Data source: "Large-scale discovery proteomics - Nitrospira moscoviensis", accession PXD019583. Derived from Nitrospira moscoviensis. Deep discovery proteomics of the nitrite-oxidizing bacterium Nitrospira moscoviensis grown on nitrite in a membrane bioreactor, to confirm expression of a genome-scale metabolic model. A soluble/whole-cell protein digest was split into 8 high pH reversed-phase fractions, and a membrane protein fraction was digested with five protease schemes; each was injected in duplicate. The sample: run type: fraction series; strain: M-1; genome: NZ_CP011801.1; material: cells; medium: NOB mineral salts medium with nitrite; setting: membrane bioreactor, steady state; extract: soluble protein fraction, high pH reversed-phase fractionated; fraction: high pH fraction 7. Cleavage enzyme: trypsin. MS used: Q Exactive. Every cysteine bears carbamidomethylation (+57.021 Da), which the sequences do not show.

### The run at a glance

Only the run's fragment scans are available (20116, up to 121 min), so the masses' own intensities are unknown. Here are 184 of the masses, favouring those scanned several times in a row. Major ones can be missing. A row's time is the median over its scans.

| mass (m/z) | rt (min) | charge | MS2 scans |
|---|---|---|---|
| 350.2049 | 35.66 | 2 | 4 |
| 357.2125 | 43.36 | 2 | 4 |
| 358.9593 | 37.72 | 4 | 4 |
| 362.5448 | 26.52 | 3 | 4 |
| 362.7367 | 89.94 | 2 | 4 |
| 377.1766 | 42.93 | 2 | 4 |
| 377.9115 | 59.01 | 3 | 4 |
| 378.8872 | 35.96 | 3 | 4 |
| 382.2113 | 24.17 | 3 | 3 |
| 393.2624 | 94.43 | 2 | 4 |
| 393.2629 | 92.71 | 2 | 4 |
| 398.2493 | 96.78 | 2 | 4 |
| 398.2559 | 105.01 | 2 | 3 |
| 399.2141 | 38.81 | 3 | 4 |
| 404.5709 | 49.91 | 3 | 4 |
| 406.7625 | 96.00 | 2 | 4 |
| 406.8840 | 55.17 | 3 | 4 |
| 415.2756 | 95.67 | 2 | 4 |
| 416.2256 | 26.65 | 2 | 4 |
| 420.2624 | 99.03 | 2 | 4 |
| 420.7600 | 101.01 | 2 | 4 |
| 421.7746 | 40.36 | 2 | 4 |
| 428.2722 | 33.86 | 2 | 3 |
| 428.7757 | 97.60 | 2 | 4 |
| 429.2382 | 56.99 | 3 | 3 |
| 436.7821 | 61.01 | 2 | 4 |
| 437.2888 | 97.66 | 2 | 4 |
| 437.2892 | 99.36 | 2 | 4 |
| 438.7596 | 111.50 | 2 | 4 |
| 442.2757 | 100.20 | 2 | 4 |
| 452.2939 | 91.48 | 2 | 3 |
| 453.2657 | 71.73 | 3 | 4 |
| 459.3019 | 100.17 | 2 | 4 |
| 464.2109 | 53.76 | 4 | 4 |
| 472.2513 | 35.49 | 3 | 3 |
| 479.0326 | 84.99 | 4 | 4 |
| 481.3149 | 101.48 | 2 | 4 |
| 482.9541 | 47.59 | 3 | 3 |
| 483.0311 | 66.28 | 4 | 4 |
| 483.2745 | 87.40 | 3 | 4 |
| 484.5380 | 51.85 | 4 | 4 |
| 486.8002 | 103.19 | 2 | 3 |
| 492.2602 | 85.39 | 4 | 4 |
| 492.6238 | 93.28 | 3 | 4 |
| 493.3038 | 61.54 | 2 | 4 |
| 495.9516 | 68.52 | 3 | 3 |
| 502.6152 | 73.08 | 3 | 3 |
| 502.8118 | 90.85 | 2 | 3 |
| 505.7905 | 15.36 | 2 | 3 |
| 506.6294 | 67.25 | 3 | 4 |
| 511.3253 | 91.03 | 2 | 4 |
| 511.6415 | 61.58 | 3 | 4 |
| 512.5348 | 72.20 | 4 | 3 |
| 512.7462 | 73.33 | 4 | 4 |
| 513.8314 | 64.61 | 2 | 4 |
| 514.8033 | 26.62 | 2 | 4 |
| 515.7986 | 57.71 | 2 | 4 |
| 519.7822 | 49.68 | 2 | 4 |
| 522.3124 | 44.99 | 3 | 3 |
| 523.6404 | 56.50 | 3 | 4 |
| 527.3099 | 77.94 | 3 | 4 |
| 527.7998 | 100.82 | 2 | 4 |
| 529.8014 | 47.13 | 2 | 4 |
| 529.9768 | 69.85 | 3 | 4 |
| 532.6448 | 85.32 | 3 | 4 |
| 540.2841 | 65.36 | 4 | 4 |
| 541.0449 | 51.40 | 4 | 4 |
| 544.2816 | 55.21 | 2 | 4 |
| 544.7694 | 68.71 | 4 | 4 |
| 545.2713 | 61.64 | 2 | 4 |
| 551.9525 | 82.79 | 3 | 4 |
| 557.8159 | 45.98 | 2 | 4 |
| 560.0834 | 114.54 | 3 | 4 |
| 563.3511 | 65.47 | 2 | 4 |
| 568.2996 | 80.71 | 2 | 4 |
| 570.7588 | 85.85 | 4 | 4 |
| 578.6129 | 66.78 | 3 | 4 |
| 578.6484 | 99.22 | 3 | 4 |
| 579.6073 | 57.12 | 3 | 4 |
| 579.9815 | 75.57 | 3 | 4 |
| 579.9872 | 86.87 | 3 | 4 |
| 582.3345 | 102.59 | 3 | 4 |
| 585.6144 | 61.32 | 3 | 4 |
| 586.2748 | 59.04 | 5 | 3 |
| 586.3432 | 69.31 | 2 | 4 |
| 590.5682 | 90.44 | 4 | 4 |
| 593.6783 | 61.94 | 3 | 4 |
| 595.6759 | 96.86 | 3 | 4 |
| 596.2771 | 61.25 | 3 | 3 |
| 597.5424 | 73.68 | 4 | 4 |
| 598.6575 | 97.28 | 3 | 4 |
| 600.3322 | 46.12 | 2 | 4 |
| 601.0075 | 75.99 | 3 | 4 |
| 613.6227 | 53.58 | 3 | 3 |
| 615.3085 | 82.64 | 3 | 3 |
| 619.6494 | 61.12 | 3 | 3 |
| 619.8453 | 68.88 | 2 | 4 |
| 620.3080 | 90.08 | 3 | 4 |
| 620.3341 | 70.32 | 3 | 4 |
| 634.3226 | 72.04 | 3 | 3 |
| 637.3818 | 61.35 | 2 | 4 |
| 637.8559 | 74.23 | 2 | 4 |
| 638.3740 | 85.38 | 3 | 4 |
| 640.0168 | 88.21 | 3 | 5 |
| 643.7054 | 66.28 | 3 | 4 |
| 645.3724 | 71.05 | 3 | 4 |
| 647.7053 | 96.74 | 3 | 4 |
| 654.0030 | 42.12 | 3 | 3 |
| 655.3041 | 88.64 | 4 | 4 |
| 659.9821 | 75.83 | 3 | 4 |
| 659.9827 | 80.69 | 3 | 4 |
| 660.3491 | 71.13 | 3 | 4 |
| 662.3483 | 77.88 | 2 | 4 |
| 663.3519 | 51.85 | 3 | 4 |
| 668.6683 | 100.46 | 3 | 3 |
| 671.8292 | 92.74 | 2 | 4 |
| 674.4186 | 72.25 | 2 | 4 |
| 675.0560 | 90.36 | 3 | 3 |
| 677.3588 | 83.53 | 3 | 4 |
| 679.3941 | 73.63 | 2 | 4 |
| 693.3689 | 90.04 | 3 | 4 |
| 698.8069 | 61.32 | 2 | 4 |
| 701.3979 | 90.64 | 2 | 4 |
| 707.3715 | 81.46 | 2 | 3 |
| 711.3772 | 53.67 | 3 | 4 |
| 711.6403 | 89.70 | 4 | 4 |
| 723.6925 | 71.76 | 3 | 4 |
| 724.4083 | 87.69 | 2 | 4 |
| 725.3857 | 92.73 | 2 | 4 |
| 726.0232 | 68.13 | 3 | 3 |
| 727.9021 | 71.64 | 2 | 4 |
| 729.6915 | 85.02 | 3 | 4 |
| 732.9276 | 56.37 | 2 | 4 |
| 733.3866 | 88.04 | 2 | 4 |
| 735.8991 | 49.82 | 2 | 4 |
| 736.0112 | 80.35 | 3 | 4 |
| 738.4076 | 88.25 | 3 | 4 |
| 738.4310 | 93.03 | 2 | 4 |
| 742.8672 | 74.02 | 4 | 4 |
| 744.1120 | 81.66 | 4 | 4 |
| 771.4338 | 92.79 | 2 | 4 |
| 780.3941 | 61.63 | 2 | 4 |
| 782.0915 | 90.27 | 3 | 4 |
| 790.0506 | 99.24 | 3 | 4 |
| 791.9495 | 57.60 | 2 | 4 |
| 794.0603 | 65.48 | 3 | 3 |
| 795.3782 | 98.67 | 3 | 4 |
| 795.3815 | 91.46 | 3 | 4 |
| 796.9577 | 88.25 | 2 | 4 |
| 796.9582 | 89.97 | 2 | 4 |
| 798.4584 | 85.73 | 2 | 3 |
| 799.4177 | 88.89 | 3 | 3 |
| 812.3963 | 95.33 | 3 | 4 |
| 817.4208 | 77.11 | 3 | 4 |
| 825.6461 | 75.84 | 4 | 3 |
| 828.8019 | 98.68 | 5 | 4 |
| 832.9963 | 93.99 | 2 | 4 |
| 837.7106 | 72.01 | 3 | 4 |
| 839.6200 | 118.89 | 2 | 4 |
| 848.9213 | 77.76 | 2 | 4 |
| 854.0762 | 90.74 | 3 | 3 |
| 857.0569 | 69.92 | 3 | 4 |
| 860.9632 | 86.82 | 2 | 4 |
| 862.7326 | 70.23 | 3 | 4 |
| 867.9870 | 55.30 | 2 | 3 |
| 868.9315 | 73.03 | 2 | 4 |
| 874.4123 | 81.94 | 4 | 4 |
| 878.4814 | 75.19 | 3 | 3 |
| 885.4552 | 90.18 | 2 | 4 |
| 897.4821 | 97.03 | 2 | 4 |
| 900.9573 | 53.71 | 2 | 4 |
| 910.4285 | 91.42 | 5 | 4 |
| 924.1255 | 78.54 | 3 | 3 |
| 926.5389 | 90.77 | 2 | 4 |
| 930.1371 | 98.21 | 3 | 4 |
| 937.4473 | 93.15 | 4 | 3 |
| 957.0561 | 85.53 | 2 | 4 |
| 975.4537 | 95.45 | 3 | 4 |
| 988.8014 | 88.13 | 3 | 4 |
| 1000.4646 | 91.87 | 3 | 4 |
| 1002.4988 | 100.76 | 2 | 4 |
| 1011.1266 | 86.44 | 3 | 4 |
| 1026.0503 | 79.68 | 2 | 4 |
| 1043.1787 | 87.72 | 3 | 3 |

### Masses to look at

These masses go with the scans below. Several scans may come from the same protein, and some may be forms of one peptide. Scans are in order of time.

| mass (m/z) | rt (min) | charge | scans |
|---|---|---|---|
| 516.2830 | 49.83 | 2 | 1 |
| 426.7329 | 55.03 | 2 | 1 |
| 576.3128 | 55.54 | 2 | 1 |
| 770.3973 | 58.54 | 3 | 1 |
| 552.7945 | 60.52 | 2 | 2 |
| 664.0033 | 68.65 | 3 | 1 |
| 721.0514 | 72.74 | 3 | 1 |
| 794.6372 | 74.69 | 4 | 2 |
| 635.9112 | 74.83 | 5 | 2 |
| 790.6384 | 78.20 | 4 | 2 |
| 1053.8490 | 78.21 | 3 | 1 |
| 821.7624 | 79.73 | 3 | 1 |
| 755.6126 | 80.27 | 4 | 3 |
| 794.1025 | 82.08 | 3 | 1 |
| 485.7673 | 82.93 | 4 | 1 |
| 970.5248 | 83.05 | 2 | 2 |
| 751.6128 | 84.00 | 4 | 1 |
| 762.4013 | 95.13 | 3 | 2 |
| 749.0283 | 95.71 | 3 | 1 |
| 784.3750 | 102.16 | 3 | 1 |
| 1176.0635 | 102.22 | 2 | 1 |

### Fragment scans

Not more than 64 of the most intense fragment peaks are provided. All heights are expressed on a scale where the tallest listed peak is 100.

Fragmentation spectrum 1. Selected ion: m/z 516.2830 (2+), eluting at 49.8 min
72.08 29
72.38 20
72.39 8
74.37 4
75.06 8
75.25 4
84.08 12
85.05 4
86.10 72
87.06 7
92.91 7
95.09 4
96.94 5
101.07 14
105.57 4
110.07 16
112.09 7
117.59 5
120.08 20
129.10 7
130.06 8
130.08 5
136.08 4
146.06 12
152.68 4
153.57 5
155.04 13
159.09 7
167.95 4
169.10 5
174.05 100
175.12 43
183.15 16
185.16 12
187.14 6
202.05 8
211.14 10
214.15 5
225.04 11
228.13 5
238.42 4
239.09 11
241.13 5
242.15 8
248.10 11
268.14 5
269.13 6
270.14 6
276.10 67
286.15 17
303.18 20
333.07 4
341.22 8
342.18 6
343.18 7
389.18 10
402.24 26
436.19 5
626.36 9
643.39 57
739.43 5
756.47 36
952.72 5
Marked peaks:
mz,ion
175.12,y1+
303.18,y2+
402.24,y3+
286.15,y2-NH3+
72.08,imm V
84.08,imm K-NH3
86.10,imm L/I
101.07,imm Q
112.09,imm R-NH3
ID: KICEVVQR (very low, 25%)
From: Citramalate synthase (NITMOv2_4464, A0A0K2GIQ1), if the peptide is right

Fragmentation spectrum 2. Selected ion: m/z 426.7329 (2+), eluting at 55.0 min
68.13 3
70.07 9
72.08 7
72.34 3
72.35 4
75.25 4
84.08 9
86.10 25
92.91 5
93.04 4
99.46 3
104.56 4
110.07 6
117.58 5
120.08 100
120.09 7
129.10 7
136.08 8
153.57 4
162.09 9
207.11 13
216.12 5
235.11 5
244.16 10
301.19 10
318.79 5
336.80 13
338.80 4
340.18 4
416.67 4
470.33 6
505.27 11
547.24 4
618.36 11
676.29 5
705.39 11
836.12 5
Marked peaks:
mz,ion
244.16,y2+
301.19,y3+
505.27,y5+
618.36,y6+
705.39,y7+
235.11,b2+
129.10,y1-H2O+
207.11,a2+
70.07,imm P
84.08,imm K-NH3
86.10,imm L/I
120.08,imm F
ID: FSLGFGPK (high, 99%)
From: Zinc metalloprotease (ecfE, A0A0K2GA62)

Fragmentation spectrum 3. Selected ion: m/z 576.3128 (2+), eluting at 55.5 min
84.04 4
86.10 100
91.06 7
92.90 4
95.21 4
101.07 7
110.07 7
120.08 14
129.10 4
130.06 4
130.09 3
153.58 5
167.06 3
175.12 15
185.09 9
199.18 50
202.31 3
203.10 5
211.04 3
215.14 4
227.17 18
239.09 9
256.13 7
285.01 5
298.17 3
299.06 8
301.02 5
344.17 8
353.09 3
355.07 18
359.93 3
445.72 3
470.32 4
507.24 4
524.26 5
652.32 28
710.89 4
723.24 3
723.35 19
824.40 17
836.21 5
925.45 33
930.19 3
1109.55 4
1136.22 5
Marked peaks:
mz,ion
175.12,y1+
524.26,y3+
652.32,y5+
723.35,y6+
824.40,y7+
925.45,y8+
227.17,b2+
344.17,y2-NH3+
507.24,y3-NH3+
199.18,a2+
185.09,internal TT-H2O
203.10,internal TT
215.14,internal LT
86.10,imm L/I
ID: LLTTAGAYWR (high, 99%)
From: Threonine--tRNA ligase (thrS, A0A0K2G831)

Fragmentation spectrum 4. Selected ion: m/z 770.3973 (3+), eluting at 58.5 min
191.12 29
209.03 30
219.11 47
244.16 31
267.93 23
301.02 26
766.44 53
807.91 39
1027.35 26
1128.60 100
Marked peaks:
mz,ion
766.44,y6+
1128.60,y9+
807.91,y14++
219.11,b2+
191.12,a2+
ID: FALSYIGEDGKPHQPIMIHR (low, 60%)
From: Threonine--tRNA ligase (thrS, A0A0K2G831), if the peptide is right

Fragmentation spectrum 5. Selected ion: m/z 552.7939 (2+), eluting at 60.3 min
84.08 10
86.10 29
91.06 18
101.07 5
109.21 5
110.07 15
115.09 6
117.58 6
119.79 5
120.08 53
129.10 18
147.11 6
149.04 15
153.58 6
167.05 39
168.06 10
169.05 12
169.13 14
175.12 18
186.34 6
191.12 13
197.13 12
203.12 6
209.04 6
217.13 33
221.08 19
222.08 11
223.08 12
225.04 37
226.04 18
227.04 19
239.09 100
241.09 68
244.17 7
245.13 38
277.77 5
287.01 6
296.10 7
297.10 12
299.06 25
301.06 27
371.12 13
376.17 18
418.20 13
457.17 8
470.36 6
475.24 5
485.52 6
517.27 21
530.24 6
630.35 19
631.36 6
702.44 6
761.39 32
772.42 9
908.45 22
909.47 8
Marked peaks:
mz,ion
175.12,y1+
418.20,y4+
517.27,y5+
630.35,y6+
761.39,y7+
197.13,b2+
169.13,a2+
376.17,internal PFM
86.10,imm L/I
120.08,imm F
ID: VPFMLVAGDR (high, 99%)
From: Threonine--tRNA ligase (thrS, A0A0K2G831)

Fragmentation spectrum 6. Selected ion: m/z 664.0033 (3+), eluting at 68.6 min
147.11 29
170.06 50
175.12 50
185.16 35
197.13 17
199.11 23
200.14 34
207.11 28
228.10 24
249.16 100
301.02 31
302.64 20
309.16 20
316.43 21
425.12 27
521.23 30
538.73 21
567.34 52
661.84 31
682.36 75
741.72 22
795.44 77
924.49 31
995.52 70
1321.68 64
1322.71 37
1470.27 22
Marked peaks:
mz,ion
175.12,y1+
567.34,y5+
682.36,y6+
795.44,y7+
924.49,y8+
995.52,y9+
1321.68,y12+
249.16,a2+
199.11,internal PT
ID: IYGTSFPTQAELDAHLAR (fairly high, 90%)
From: Threonine--tRNA ligase (thrS, A0A0K2G831)

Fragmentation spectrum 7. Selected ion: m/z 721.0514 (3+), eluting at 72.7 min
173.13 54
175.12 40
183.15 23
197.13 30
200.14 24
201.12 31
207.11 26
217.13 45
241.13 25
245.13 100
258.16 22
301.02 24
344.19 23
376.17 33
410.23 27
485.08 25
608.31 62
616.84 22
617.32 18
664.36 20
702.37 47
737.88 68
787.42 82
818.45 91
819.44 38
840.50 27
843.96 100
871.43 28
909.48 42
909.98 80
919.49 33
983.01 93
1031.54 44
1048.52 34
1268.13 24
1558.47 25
Marked peaks:
mz,ion
175.12,y1+
702.37,y13++
737.88,y14++
787.42,y15++
843.96,y16++
909.48,y17++
983.01,y18++
1031.54,y19++
197.13,b2+
344.19,b3+
608.31,b11++
217.13,internal PF-CO
245.13,internal PF
376.17,internal PFM
909.98,y17++ isotope
ID: VPFMLVAGDREVQSGTLSVR (fairly high, 90%)
From: Threonine--tRNA ligase (thrS, A0A0K2G831)

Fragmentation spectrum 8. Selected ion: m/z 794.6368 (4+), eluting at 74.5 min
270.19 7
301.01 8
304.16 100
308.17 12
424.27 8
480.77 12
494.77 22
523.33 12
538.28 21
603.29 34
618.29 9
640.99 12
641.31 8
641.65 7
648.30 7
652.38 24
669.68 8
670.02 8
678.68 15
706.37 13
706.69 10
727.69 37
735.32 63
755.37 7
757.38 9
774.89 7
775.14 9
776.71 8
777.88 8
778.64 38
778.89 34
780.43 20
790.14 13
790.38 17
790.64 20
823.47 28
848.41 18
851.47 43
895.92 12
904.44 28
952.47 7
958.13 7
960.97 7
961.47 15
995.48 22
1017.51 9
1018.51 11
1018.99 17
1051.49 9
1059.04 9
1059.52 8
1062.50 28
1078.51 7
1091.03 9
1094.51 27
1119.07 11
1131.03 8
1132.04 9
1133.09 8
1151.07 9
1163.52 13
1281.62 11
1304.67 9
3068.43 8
Marked peaks:
mz,ion
304.16,y2+
648.30,y5+
735.32,y6+
848.41,y7+
995.48,y8+
1094.51,y18++
270.19,b2+
424.27,b4+
523.33,b5+
652.38,b6+
780.43,b7+
851.47,b8+
494.77,b9++
538.28,b10++
618.29,b11++
904.44,b16++
603.29,b16+++
960.97,b17++
640.99,b17+++
1017.51,b18++
678.68,b18+++
1091.03,b19++
727.69,b19+++
776.71,b20+++
958.13,b25+++
1078.51,y9-CH4SO+
1304.67,y11-CH4SO+
1062.50,y18-CH4SO++
895.92,b16-NH3++
952.47,b17-NH3++
823.47,a8+
778.64,precursor-CH4SO++++
790.14,precursor-H2O++++
790.38,precursor-NH3++++
778.89,precursor-CH4SO++++ isotope
790.64,precursor-NH3++++ isotope
961.47,b17++ isotope
ID: RLPGVEQAHSCFGRPDIIM(ox)FISTQDER (high, 99%)
From: Putative Regulator protein, AsnC family (NITMOv2_2239, A0A0K2GCH1)

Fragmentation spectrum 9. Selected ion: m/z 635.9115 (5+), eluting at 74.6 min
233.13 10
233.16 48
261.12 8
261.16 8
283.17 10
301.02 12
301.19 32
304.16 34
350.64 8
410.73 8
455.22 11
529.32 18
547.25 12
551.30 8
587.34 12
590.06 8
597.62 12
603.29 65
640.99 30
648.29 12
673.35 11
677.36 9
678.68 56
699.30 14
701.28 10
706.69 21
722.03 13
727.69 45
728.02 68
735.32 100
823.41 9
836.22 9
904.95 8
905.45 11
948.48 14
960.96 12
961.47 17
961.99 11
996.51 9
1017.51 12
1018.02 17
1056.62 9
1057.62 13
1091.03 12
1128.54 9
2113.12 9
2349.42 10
The same neutral mass as scan 8, in a different charge state and at about the same time. Recurring here: scan 8's b17+++, b18++, b18+++, b19++, b19+++, y2+, y5+ and y6+.
Marked peaks:
mz,ion
304.16,y2+
547.25,y4+
648.29,y5+
735.32,y6+
603.29,b16+++
960.96,b17++
640.99,b17+++
1017.51,b18++
678.68,b18+++
1091.03,b19++
727.69,b19+++
233.16,internal FI-CO
261.12,internal IM(ox)
261.16,internal FI
728.02,b19+++ isotope
ID: RLPGVEQAHSCFGRPDIIM(ox)FISTQDER (fairly high, 90%)
From: Putative Regulator protein, AsnC family (NITMOv2_2239, A0A0K2GCH1)

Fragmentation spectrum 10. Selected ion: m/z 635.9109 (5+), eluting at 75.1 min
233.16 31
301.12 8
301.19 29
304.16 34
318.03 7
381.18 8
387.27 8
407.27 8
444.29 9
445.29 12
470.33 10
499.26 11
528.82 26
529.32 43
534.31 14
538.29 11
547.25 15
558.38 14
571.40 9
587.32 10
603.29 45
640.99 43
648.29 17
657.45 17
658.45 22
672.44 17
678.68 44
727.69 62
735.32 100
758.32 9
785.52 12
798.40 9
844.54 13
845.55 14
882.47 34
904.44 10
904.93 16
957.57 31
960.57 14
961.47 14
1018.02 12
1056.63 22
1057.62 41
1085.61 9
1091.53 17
Same neutral mass as scan 8, in a different charge state. The peaks in common include that scan's b16++, b16+++, b17+++, b18+++, b19+++, y2+, y5+ and y6+.
Marked peaks:
mz,ion
304.16,y2+
547.25,y4+
648.29,y5+
735.32,y6+
538.29,b10++
798.40,b14++
904.44,b16++
603.29,b16+++
640.99,b17+++
678.68,b18+++
727.69,b19+++
904.93,b16++ isotope
ID: RLPGVEQAHSCFGRPDIIM(ox)FISTQDER (fairly high, 90%)
From: Putative Regulator protein, AsnC family (NITMOv2_2239, A0A0K2GCH1)

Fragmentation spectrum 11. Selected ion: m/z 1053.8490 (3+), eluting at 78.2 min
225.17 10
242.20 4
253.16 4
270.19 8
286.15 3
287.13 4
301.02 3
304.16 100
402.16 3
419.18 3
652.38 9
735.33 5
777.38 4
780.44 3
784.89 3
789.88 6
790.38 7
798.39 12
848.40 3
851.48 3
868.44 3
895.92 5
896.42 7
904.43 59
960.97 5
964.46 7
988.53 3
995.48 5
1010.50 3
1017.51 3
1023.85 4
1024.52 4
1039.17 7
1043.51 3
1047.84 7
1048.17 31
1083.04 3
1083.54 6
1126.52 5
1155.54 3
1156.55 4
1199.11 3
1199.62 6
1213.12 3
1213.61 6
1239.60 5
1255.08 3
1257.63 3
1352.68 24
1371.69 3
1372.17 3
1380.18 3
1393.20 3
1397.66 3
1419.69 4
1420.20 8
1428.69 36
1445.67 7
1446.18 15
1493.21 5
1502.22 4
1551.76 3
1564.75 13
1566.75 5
Relative to scan 8, the neutral mass is about 15.99 Da lighter. Recurring here: that scan's b8+, b16++, b17++, b18++, y2+, y6+, y7+ and y8+. Shifted by that mass, divided by the ion's charge: scan 8's b19++ to 1083.04.
Marked peaks:
mz,ion
304.16,y2+
419.18,y3+
735.33,y6+
848.40,y7+
995.48,y8+
1126.52,y9+
1239.60,y10+
1352.68,y11+
1564.75,y13+
1445.67,y25++
1502.22,y26++
270.19,b2+
652.38,b6+
780.44,b7+
851.48,b8+
988.53,b9+
798.39,b14++
904.43,b16++
960.97,b17++
1017.51,b18++
1083.04,b19++
1156.55,b20++
1213.12,b21++
1428.69,b25++
1493.21,b26++
286.15,y2-H2O+
287.13,y2-NH3+
402.16,y3-NH3+
253.16,b2-NH3+
789.88,b14-NH3++
895.92,b16-NH3++
1419.69,b25-H2O++
1420.20,b25-NH3++
242.20,a2+
1047.84,precursor-H2O+++
1048.17,precursor-NH3+++
790.38,b14-NH3++ isotope
896.42,b16-NH3++ isotope
1083.54,b19++ isotope
1213.61,b21++ isotope
1446.18,y25++ isotope
ID: RLPGVEQAHSCFGRPDIIMFISTQDER (high, 99%)
From: Putative Regulator protein, AsnC family (NITMOv2_2239, A0A0K2GCH1)

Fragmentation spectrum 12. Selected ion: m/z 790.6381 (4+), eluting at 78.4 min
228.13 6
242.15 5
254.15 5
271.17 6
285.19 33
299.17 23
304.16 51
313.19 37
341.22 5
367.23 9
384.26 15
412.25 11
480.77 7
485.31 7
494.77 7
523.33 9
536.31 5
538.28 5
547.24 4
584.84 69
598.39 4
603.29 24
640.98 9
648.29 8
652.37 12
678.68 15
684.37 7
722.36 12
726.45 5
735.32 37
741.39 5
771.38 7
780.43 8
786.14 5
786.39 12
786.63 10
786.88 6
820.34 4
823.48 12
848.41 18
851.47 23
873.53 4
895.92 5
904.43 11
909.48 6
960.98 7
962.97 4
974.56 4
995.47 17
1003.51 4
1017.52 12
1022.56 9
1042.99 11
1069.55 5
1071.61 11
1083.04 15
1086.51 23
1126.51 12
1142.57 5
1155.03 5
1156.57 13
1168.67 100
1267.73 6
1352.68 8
The same neutral mass as scan 11, in a different charge state and at about the same time. Shared peaks include that scan's b19++, b20++, y2+, y6+, y7+, y8+, y9+ and y11+.
Marked peaks:
mz,ion
304.16,y2+
547.24,y4+
648.29,y5+
735.32,y6+
848.41,y7+
995.47,y8+
1126.51,y9+
1352.68,y11+
962.97,y16++
1042.99,y17++
1086.51,y18++
1155.03,y19++
523.33,b5+
652.37,b6+
780.43,b7+
851.47,b8+
494.77,b9++
538.28,b10++
904.43,b16++
603.29,b16+++
960.98,b17++
640.98,b17+++
1017.52,b18++
678.68,b18+++
1083.04,b19++
722.36,b19+++
1156.57,b20++
771.38,b20+++
895.92,b16-NH3++
823.48,a8+
786.14,precursor-H2O++++
786.39,precursor-NH3++++
254.15,internal PGV
367.23,internal LPGV
786.63,precursor-NH3++++ isotope
786.88,precursor-NH3++++ 2nd isotope
ID: RLPGVEQAHSCFGRPDIIMFISTQDER (high, 99%)
From: Putative Regulator protein, AsnC family (NITMOv2_2239, A0A0K2GCH1)
Looks chimeric with: AGAIVPPTFGALGPAIK (2+, m/z 790.46): b4+ 313.19, b5+ 412.25, y5+ 485.31, y6+ 598.39, y8+ 726.45, y10+ 974.56, y11+ 1071.61, y12+ 1168.67, y13+ 1267.73

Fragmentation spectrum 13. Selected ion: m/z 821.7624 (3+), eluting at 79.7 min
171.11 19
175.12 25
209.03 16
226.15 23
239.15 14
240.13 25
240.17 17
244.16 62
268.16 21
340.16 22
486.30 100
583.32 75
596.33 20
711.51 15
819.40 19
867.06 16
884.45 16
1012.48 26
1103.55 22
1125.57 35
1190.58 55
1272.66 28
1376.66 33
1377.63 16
Marked peaks:
mz,ion
244.16,y2+
583.32,y6+
1012.48,y10+
1125.57,y11+
1272.66,y12+
171.11,b2+
226.15,y2-H2O+
340.16,internal PGAN
ID: VAQKLDELGVHFIEGGWPGANPK as its M+1 isotope (fairly high, 90%)
From: Citramalate synthase (NITMOv2_4464, A0A0K2GIQ1)

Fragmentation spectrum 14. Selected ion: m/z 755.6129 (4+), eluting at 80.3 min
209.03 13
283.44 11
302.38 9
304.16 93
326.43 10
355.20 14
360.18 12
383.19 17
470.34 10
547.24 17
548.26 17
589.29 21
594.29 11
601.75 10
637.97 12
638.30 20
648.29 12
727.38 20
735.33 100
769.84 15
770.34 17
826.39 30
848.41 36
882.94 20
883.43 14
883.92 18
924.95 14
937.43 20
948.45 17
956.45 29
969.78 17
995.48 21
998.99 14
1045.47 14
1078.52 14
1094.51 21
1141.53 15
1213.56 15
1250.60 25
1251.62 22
Compared with scan 8, this peptide measures about 156.10 Da lighter. Shared peaks include scan 8's y2+, y5+, y6+, y7+, y8+ and y18++. Moved by the same mass, divided by the ion's charge: that scan's b16++ to 826.39 (b15++ here).
Marked peaks:
mz,ion
304.16,y2+
547.24,y4+
648.29,y5+
735.33,y6+
848.41,y7+
995.48,y8+
1094.51,y18++
826.39,b15++
882.94,b16++
1078.52,y9-CH4SO+
383.19,internal PGVE
ID: LPGVEQAHSCFGRPDIIM(ox)FISTQDER (fairly high, 90%)
From: Putative Regulator protein, AsnC family (NITMOv2_2239, A0A0K2GCH1)

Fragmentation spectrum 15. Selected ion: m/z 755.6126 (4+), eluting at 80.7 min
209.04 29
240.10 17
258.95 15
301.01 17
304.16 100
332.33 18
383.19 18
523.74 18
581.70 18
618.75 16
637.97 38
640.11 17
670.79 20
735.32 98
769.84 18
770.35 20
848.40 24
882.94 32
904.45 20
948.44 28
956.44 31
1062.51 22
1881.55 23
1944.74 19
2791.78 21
The same precursor as scan 14 and at about the same time. Recurring here: scan 14's b16++, y2+, y6+ and y7+.
Marked peaks:
mz,ion
304.16,y2+
735.32,y6+
848.40,y7+
882.94,b16++
383.19,internal PGVE
ID: LPGVEQAHSCFGRPDIIM(ox)FISTQDER (low, 60%)
From: Putative Regulator protein, AsnC family (NITMOv2_2239, A0A0K2GCH1), if the peptide is right

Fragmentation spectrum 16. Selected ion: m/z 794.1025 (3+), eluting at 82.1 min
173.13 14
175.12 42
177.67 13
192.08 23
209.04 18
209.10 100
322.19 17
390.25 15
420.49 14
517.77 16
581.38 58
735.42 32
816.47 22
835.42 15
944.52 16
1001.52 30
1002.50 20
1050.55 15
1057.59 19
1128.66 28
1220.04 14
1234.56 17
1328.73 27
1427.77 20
Marked peaks:
mz,ion
175.12,y1+
390.25,y3+
816.47,y7+
944.52,y8+
1057.59,y9+
1128.66,y10+
1328.73,y12+
1427.77,y13+
209.10,b2+
322.19,b3+
835.42,b8-H2O+
ID: AHITTIDTVVAEALQQAQVSKR as its M+1 isotope (fairly high, 90%)
From: tRNA N6-adenosine threonylcarbamoyltransferase (gcp, A0A0K2GC22)

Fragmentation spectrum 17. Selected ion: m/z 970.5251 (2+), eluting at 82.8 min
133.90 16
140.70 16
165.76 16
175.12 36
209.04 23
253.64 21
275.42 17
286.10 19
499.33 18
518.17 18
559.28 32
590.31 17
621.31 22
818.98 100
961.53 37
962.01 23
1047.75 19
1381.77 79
Marked peaks:
mz,ion
175.12,y1+
1381.77,y15+
818.98,y17++
559.28,b5+
621.31,b13++
286.10,b3-H2O+
962.01,precursor-NH3++
ID: SSEVRPGETVGAALAALGVR (low, 60%)
From: Threonine--tRNA ligase (thrS, A0A0K2G831), if the peptide is right

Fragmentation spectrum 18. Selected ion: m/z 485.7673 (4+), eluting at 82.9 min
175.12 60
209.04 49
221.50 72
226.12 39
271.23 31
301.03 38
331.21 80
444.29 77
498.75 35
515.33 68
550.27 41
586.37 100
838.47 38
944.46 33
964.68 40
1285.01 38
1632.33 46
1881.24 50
Marked peaks:
mz,ion
175.12,y1+
331.21,y3+
444.29,y4+
515.33,y5+
586.37,y6+
550.27,b11++
ID: SSEVRPGETVGAALAALGVR (fairly high, 90%)
From: Threonine--tRNA ligase (thrS, A0A0K2G831)

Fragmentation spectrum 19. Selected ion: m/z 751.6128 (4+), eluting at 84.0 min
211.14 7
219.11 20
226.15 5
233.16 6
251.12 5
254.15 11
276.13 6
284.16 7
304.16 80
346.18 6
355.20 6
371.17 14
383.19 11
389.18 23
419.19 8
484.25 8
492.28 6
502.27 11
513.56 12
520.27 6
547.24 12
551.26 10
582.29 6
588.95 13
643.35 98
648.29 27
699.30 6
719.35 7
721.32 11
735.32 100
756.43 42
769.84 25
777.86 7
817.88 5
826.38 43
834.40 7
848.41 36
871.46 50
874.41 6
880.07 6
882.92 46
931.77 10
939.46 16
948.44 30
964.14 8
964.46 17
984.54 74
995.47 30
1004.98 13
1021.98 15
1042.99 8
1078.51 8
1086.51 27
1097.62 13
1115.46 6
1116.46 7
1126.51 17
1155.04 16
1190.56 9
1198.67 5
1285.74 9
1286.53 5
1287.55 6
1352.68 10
Relative to scan 14, this peptide measures about 16.00 Da lighter. Shared peaks include that scan's b15++, b16++, y2+, y4+, y5+, y6+, y7+ and y8+. Shifted by that mass, divided by the ion's charge: scan 14's y18++ to 1086.51.
Marked peaks:
mz,ion
304.16,y2+
419.19,y3+
547.24,y4+
648.29,y5+
735.32,y6+
848.41,y7+
995.47,y8+
1126.51,y9+
1352.68,y11+
1042.99,y17++
1086.51,y18++
1155.04,y19++
1190.56,y20++
931.77,y24+++
211.14,b2+
826.38,b15++
551.26,b15+++
882.92,b16++
588.95,b16+++
939.46,b17++
1004.98,b18++
1078.51,b19++
719.35,b19+++
874.41,b16-NH3++
254.15,internal PGV
383.19,internal PGVE
582.29,internal PGVEQA
ID: LPGVEQAHSCFGRPDIIMFISTQDER (high, 99%)
From: Putative Regulator protein, AsnC family (NITMOv2_2239, A0A0K2GCH1)

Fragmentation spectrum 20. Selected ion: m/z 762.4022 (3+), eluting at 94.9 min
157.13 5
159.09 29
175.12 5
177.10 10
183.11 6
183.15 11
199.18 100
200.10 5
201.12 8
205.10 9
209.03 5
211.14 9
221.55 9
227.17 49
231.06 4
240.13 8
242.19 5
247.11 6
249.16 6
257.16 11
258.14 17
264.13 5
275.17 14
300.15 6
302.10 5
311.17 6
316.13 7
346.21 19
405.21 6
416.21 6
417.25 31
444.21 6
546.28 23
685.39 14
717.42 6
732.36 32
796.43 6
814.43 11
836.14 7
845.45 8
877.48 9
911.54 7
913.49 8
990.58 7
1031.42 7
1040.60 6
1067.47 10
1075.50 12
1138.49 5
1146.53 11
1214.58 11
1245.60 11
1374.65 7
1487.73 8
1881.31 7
Marked peaks:
mz,ion
275.17,y2+
346.21,y3+
417.25,y4+
546.28,y5+
732.36,y6+
845.45,y7+
1075.50,y9+
1146.53,y10+
1245.60,y11+
1374.65,y12+
1487.73,y13+
227.17,b2+
911.54,b9+
1040.60,b10+
257.16,y2-H2O+
258.14,y2-NH3+
199.18,a2+
200.10,internal AQ
231.06,internal DD
242.19,internal LK
300.15,internal LAD
302.10,internal ADD
316.13,internal WE
159.09,imm W
ID: LLADSGLKLEVADDLWEAAQK (high, 99%)
From: Succinate--CoA ligase [ADP-forming] subunit beta (sucC, A0A0K2G945)

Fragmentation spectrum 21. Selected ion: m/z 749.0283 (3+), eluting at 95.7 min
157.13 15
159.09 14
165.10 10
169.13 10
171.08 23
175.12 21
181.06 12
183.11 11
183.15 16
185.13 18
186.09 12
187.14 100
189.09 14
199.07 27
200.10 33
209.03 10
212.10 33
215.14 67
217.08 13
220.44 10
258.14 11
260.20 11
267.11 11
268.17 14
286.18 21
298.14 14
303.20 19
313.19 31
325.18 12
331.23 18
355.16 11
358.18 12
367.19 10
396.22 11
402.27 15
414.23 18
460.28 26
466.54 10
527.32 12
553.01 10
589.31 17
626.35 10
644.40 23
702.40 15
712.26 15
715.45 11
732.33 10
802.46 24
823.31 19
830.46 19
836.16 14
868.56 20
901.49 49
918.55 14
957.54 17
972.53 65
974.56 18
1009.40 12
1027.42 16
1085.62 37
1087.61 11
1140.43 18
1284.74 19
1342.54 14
Marked peaks:
mz,ion
260.20,y2+
331.23,y3+
402.27,y4+
644.40,y6+
802.46,y8+
974.56,y10+
217.08,b2+
1027.42,b9+
199.07,b2-H2O+
298.14,b3-H2O+
355.16,b4-H2O+
823.31,b8-H2O+
1009.40,b9-H2O+
1140.43,b10-H2O+
189.09,a2+
268.17,internal LAT-H2O
286.18,internal LAT
159.09,imm W
ID: ESVGSDEHWMLATSALEAALK (fairly high, 90%)
From: Threonine--tRNA ligase (thrS, A0A0K2G831)

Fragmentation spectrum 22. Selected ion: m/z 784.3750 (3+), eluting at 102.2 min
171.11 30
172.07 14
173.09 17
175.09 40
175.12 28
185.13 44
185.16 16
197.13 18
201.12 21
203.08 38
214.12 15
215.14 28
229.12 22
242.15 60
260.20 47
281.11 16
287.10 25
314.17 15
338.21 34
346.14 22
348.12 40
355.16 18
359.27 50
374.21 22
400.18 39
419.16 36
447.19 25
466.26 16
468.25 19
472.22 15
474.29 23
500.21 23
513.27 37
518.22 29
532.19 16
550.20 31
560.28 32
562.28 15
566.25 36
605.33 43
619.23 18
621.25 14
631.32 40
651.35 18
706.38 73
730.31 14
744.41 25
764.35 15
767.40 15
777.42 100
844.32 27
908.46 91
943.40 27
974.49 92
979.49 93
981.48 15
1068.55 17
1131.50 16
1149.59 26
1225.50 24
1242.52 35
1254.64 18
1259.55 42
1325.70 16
Marked peaks:
mz,ion
260.20,y2+
359.27,y3+
474.29,y4+
605.33,y5+
706.38,y6+
777.42,y7+
908.46,y8+
979.49,y9+
1149.59,y11+
229.12,b2+
400.18,b4+
513.27,b5+
730.31,b7+
1131.50,b11+
1259.55,b13+
844.32,b8-NH3+
943.40,b9-NH3+
1242.52,b13-NH3+
201.12,a2+
171.11,internal IG
172.07,internal GN
173.09,internal AT
175.09,internal AM-CO
185.13,internal LA
203.08,internal AM
214.12,internal VN
242.15,internal AGL
287.10,internal DGN
346.14,internal MDV
348.12,internal TMD
419.16,internal ATMD
447.19,internal TMDV
ID: LDGNIGCMVNGAGLAMATMDVIK (high, 99%)
From: Succinate--CoA ligase [ADP-forming] subunit beta (sucC, A0A0K2G945)

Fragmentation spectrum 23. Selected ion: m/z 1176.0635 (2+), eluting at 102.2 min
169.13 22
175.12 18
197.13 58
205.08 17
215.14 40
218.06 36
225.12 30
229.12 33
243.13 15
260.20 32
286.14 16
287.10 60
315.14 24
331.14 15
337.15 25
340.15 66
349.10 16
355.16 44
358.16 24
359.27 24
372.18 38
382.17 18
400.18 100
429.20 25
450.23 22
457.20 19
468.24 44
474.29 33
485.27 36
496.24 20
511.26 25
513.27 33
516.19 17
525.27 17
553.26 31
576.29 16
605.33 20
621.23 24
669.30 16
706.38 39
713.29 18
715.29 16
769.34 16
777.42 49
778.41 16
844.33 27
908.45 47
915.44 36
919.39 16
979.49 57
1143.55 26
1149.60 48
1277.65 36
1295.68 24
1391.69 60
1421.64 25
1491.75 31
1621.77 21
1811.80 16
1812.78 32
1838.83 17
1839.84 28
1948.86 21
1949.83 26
Same neutral mass as scan 22, at another charge and at about the same time. The peaks in common include that scan's y3+, y4+, y5+, y6+, y7+, y8+, y9+ and y11+.
Marked peaks:
mz,ion
260.20,y2+
359.27,y3+
474.29,y4+
605.33,y5+
706.38,y6+
777.42,y7+
908.45,y8+
979.49,y9+
1149.60,y11+
1277.65,y13+
1391.69,y14+
1838.83,y18+
229.12,b2+
286.14,b3+
400.18,b4+
513.27,b5+
382.17,b4-H2O+
496.24,b5-NH3+
553.26,b6-NH3+
713.29,b7-NH3+
844.33,b8-NH3+
372.18,a4+
485.27,a5+
287.10,internal DGN
331.14,internal IGC
349.10,internal GCM
1839.84,y18+ isotope
ID: LDGNIGCMVNGAGLAMATMDVIK (high, 99%)
From: Succinate--CoA ligase [ADP-forming] subunit beta (sucC, A0A0K2G945)

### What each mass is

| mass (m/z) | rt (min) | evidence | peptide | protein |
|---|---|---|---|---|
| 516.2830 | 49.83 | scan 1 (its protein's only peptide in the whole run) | KICEVVQR (only a guess) | Citramalate synthase (A0A0K2GIQ1), if the peptide is right (rests on one peptide) |
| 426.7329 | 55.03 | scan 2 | FSLGFGPK | ecfE |
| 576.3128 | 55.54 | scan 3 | LLTTAGAYWR | thrS |
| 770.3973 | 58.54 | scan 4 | FALSYIGEDGKPHQPIMIHR (uncertain) | thrS, if the peptide is right |
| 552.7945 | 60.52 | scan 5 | VPFMLVAGDR | thrS |
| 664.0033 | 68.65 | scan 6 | IYGTSFPTQAELDAHLAR | thrS |
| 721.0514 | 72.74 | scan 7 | VPFMLVAGDREVQSGTLSVR | thrS |
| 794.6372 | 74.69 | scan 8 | RLPGVEQAHSCFGRPDIIM(ox)FISTQDER | Putative Regulator protein, AsnC family (A0A0K2GCH1) |
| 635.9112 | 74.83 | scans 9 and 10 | RLPGVEQAHSCFGRPDIIM(ox)FISTQDER | Putative Regulator protein, AsnC family (A0A0K2GCH1) |
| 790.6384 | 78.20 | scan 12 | RLPGVEQAHSCFGRPDIIMFISTQDER | Putative Regulator protein, AsnC family (A0A0K2GCH1) |
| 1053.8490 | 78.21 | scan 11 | RLPGVEQAHSCFGRPDIIMFISTQDER | Putative Regulator protein, AsnC family (A0A0K2GCH1) |
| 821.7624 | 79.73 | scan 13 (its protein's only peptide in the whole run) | VAQKLDELGVHFIEGGWPGANPK as its M+1 isotope | Citramalate synthase (A0A0K2GIQ1) (rests on one peptide) |
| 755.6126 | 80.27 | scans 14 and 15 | LPGVEQAHSCFGRPDIIM(ox)FISTQDER | Putative Regulator protein, AsnC family (A0A0K2GCH1) |
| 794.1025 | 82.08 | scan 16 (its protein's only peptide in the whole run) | AHITTIDTVVAEALQQAQVSKR as its M+1 isotope | gcp (rests on one peptide) |
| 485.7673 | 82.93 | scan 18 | SSEVRPGETVGAALAALGVR | thrS |
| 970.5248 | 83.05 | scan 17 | SSEVRPGETVGAALAALGVR (uncertain) | thrS, if the peptide is right |
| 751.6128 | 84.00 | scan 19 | LPGVEQAHSCFGRPDIIMFISTQDER | Putative Regulator protein, AsnC family (A0A0K2GCH1) |
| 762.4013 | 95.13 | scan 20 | LLADSGLKLEVADDLWEAAQK | sucC |
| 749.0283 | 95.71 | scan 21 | ESVGSDEHWMLATSALEAALK | thrS |
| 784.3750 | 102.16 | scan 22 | LDGNIGCMVNGAGLAMATMDVIK | sucC |
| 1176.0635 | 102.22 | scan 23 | LDGNIGCMVNGAGLAMATMDVIK | sucC |

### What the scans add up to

- Scans 3, 5, 6, 7, 18 and 21: 6 peptides of Threonine--tRNA ligase (thrS, A0A0K2G831). These scans cover residues 10-29, 196-205, 216-233, 426-446 and 590-609 of its 643 residues. Scans 4 and 17 may belong here too.
- Scans 8, 9, 10, 11, 12, 14 and 19: 2 peptides of Putative Regulator protein, AsnC family (NITMOv2_2239, A0A0K2GCH1). These scans cover residues 25-51 of its 78 residues. Scan 15 may belong here too.
- Scans 20, 22 and 23: 2 peptides of Succinate--CoA ligase [ADP-forming] subunit beta (sucC, A0A0K2G945). These scans cover residues 258-280 and 363-383 of its 392 residues.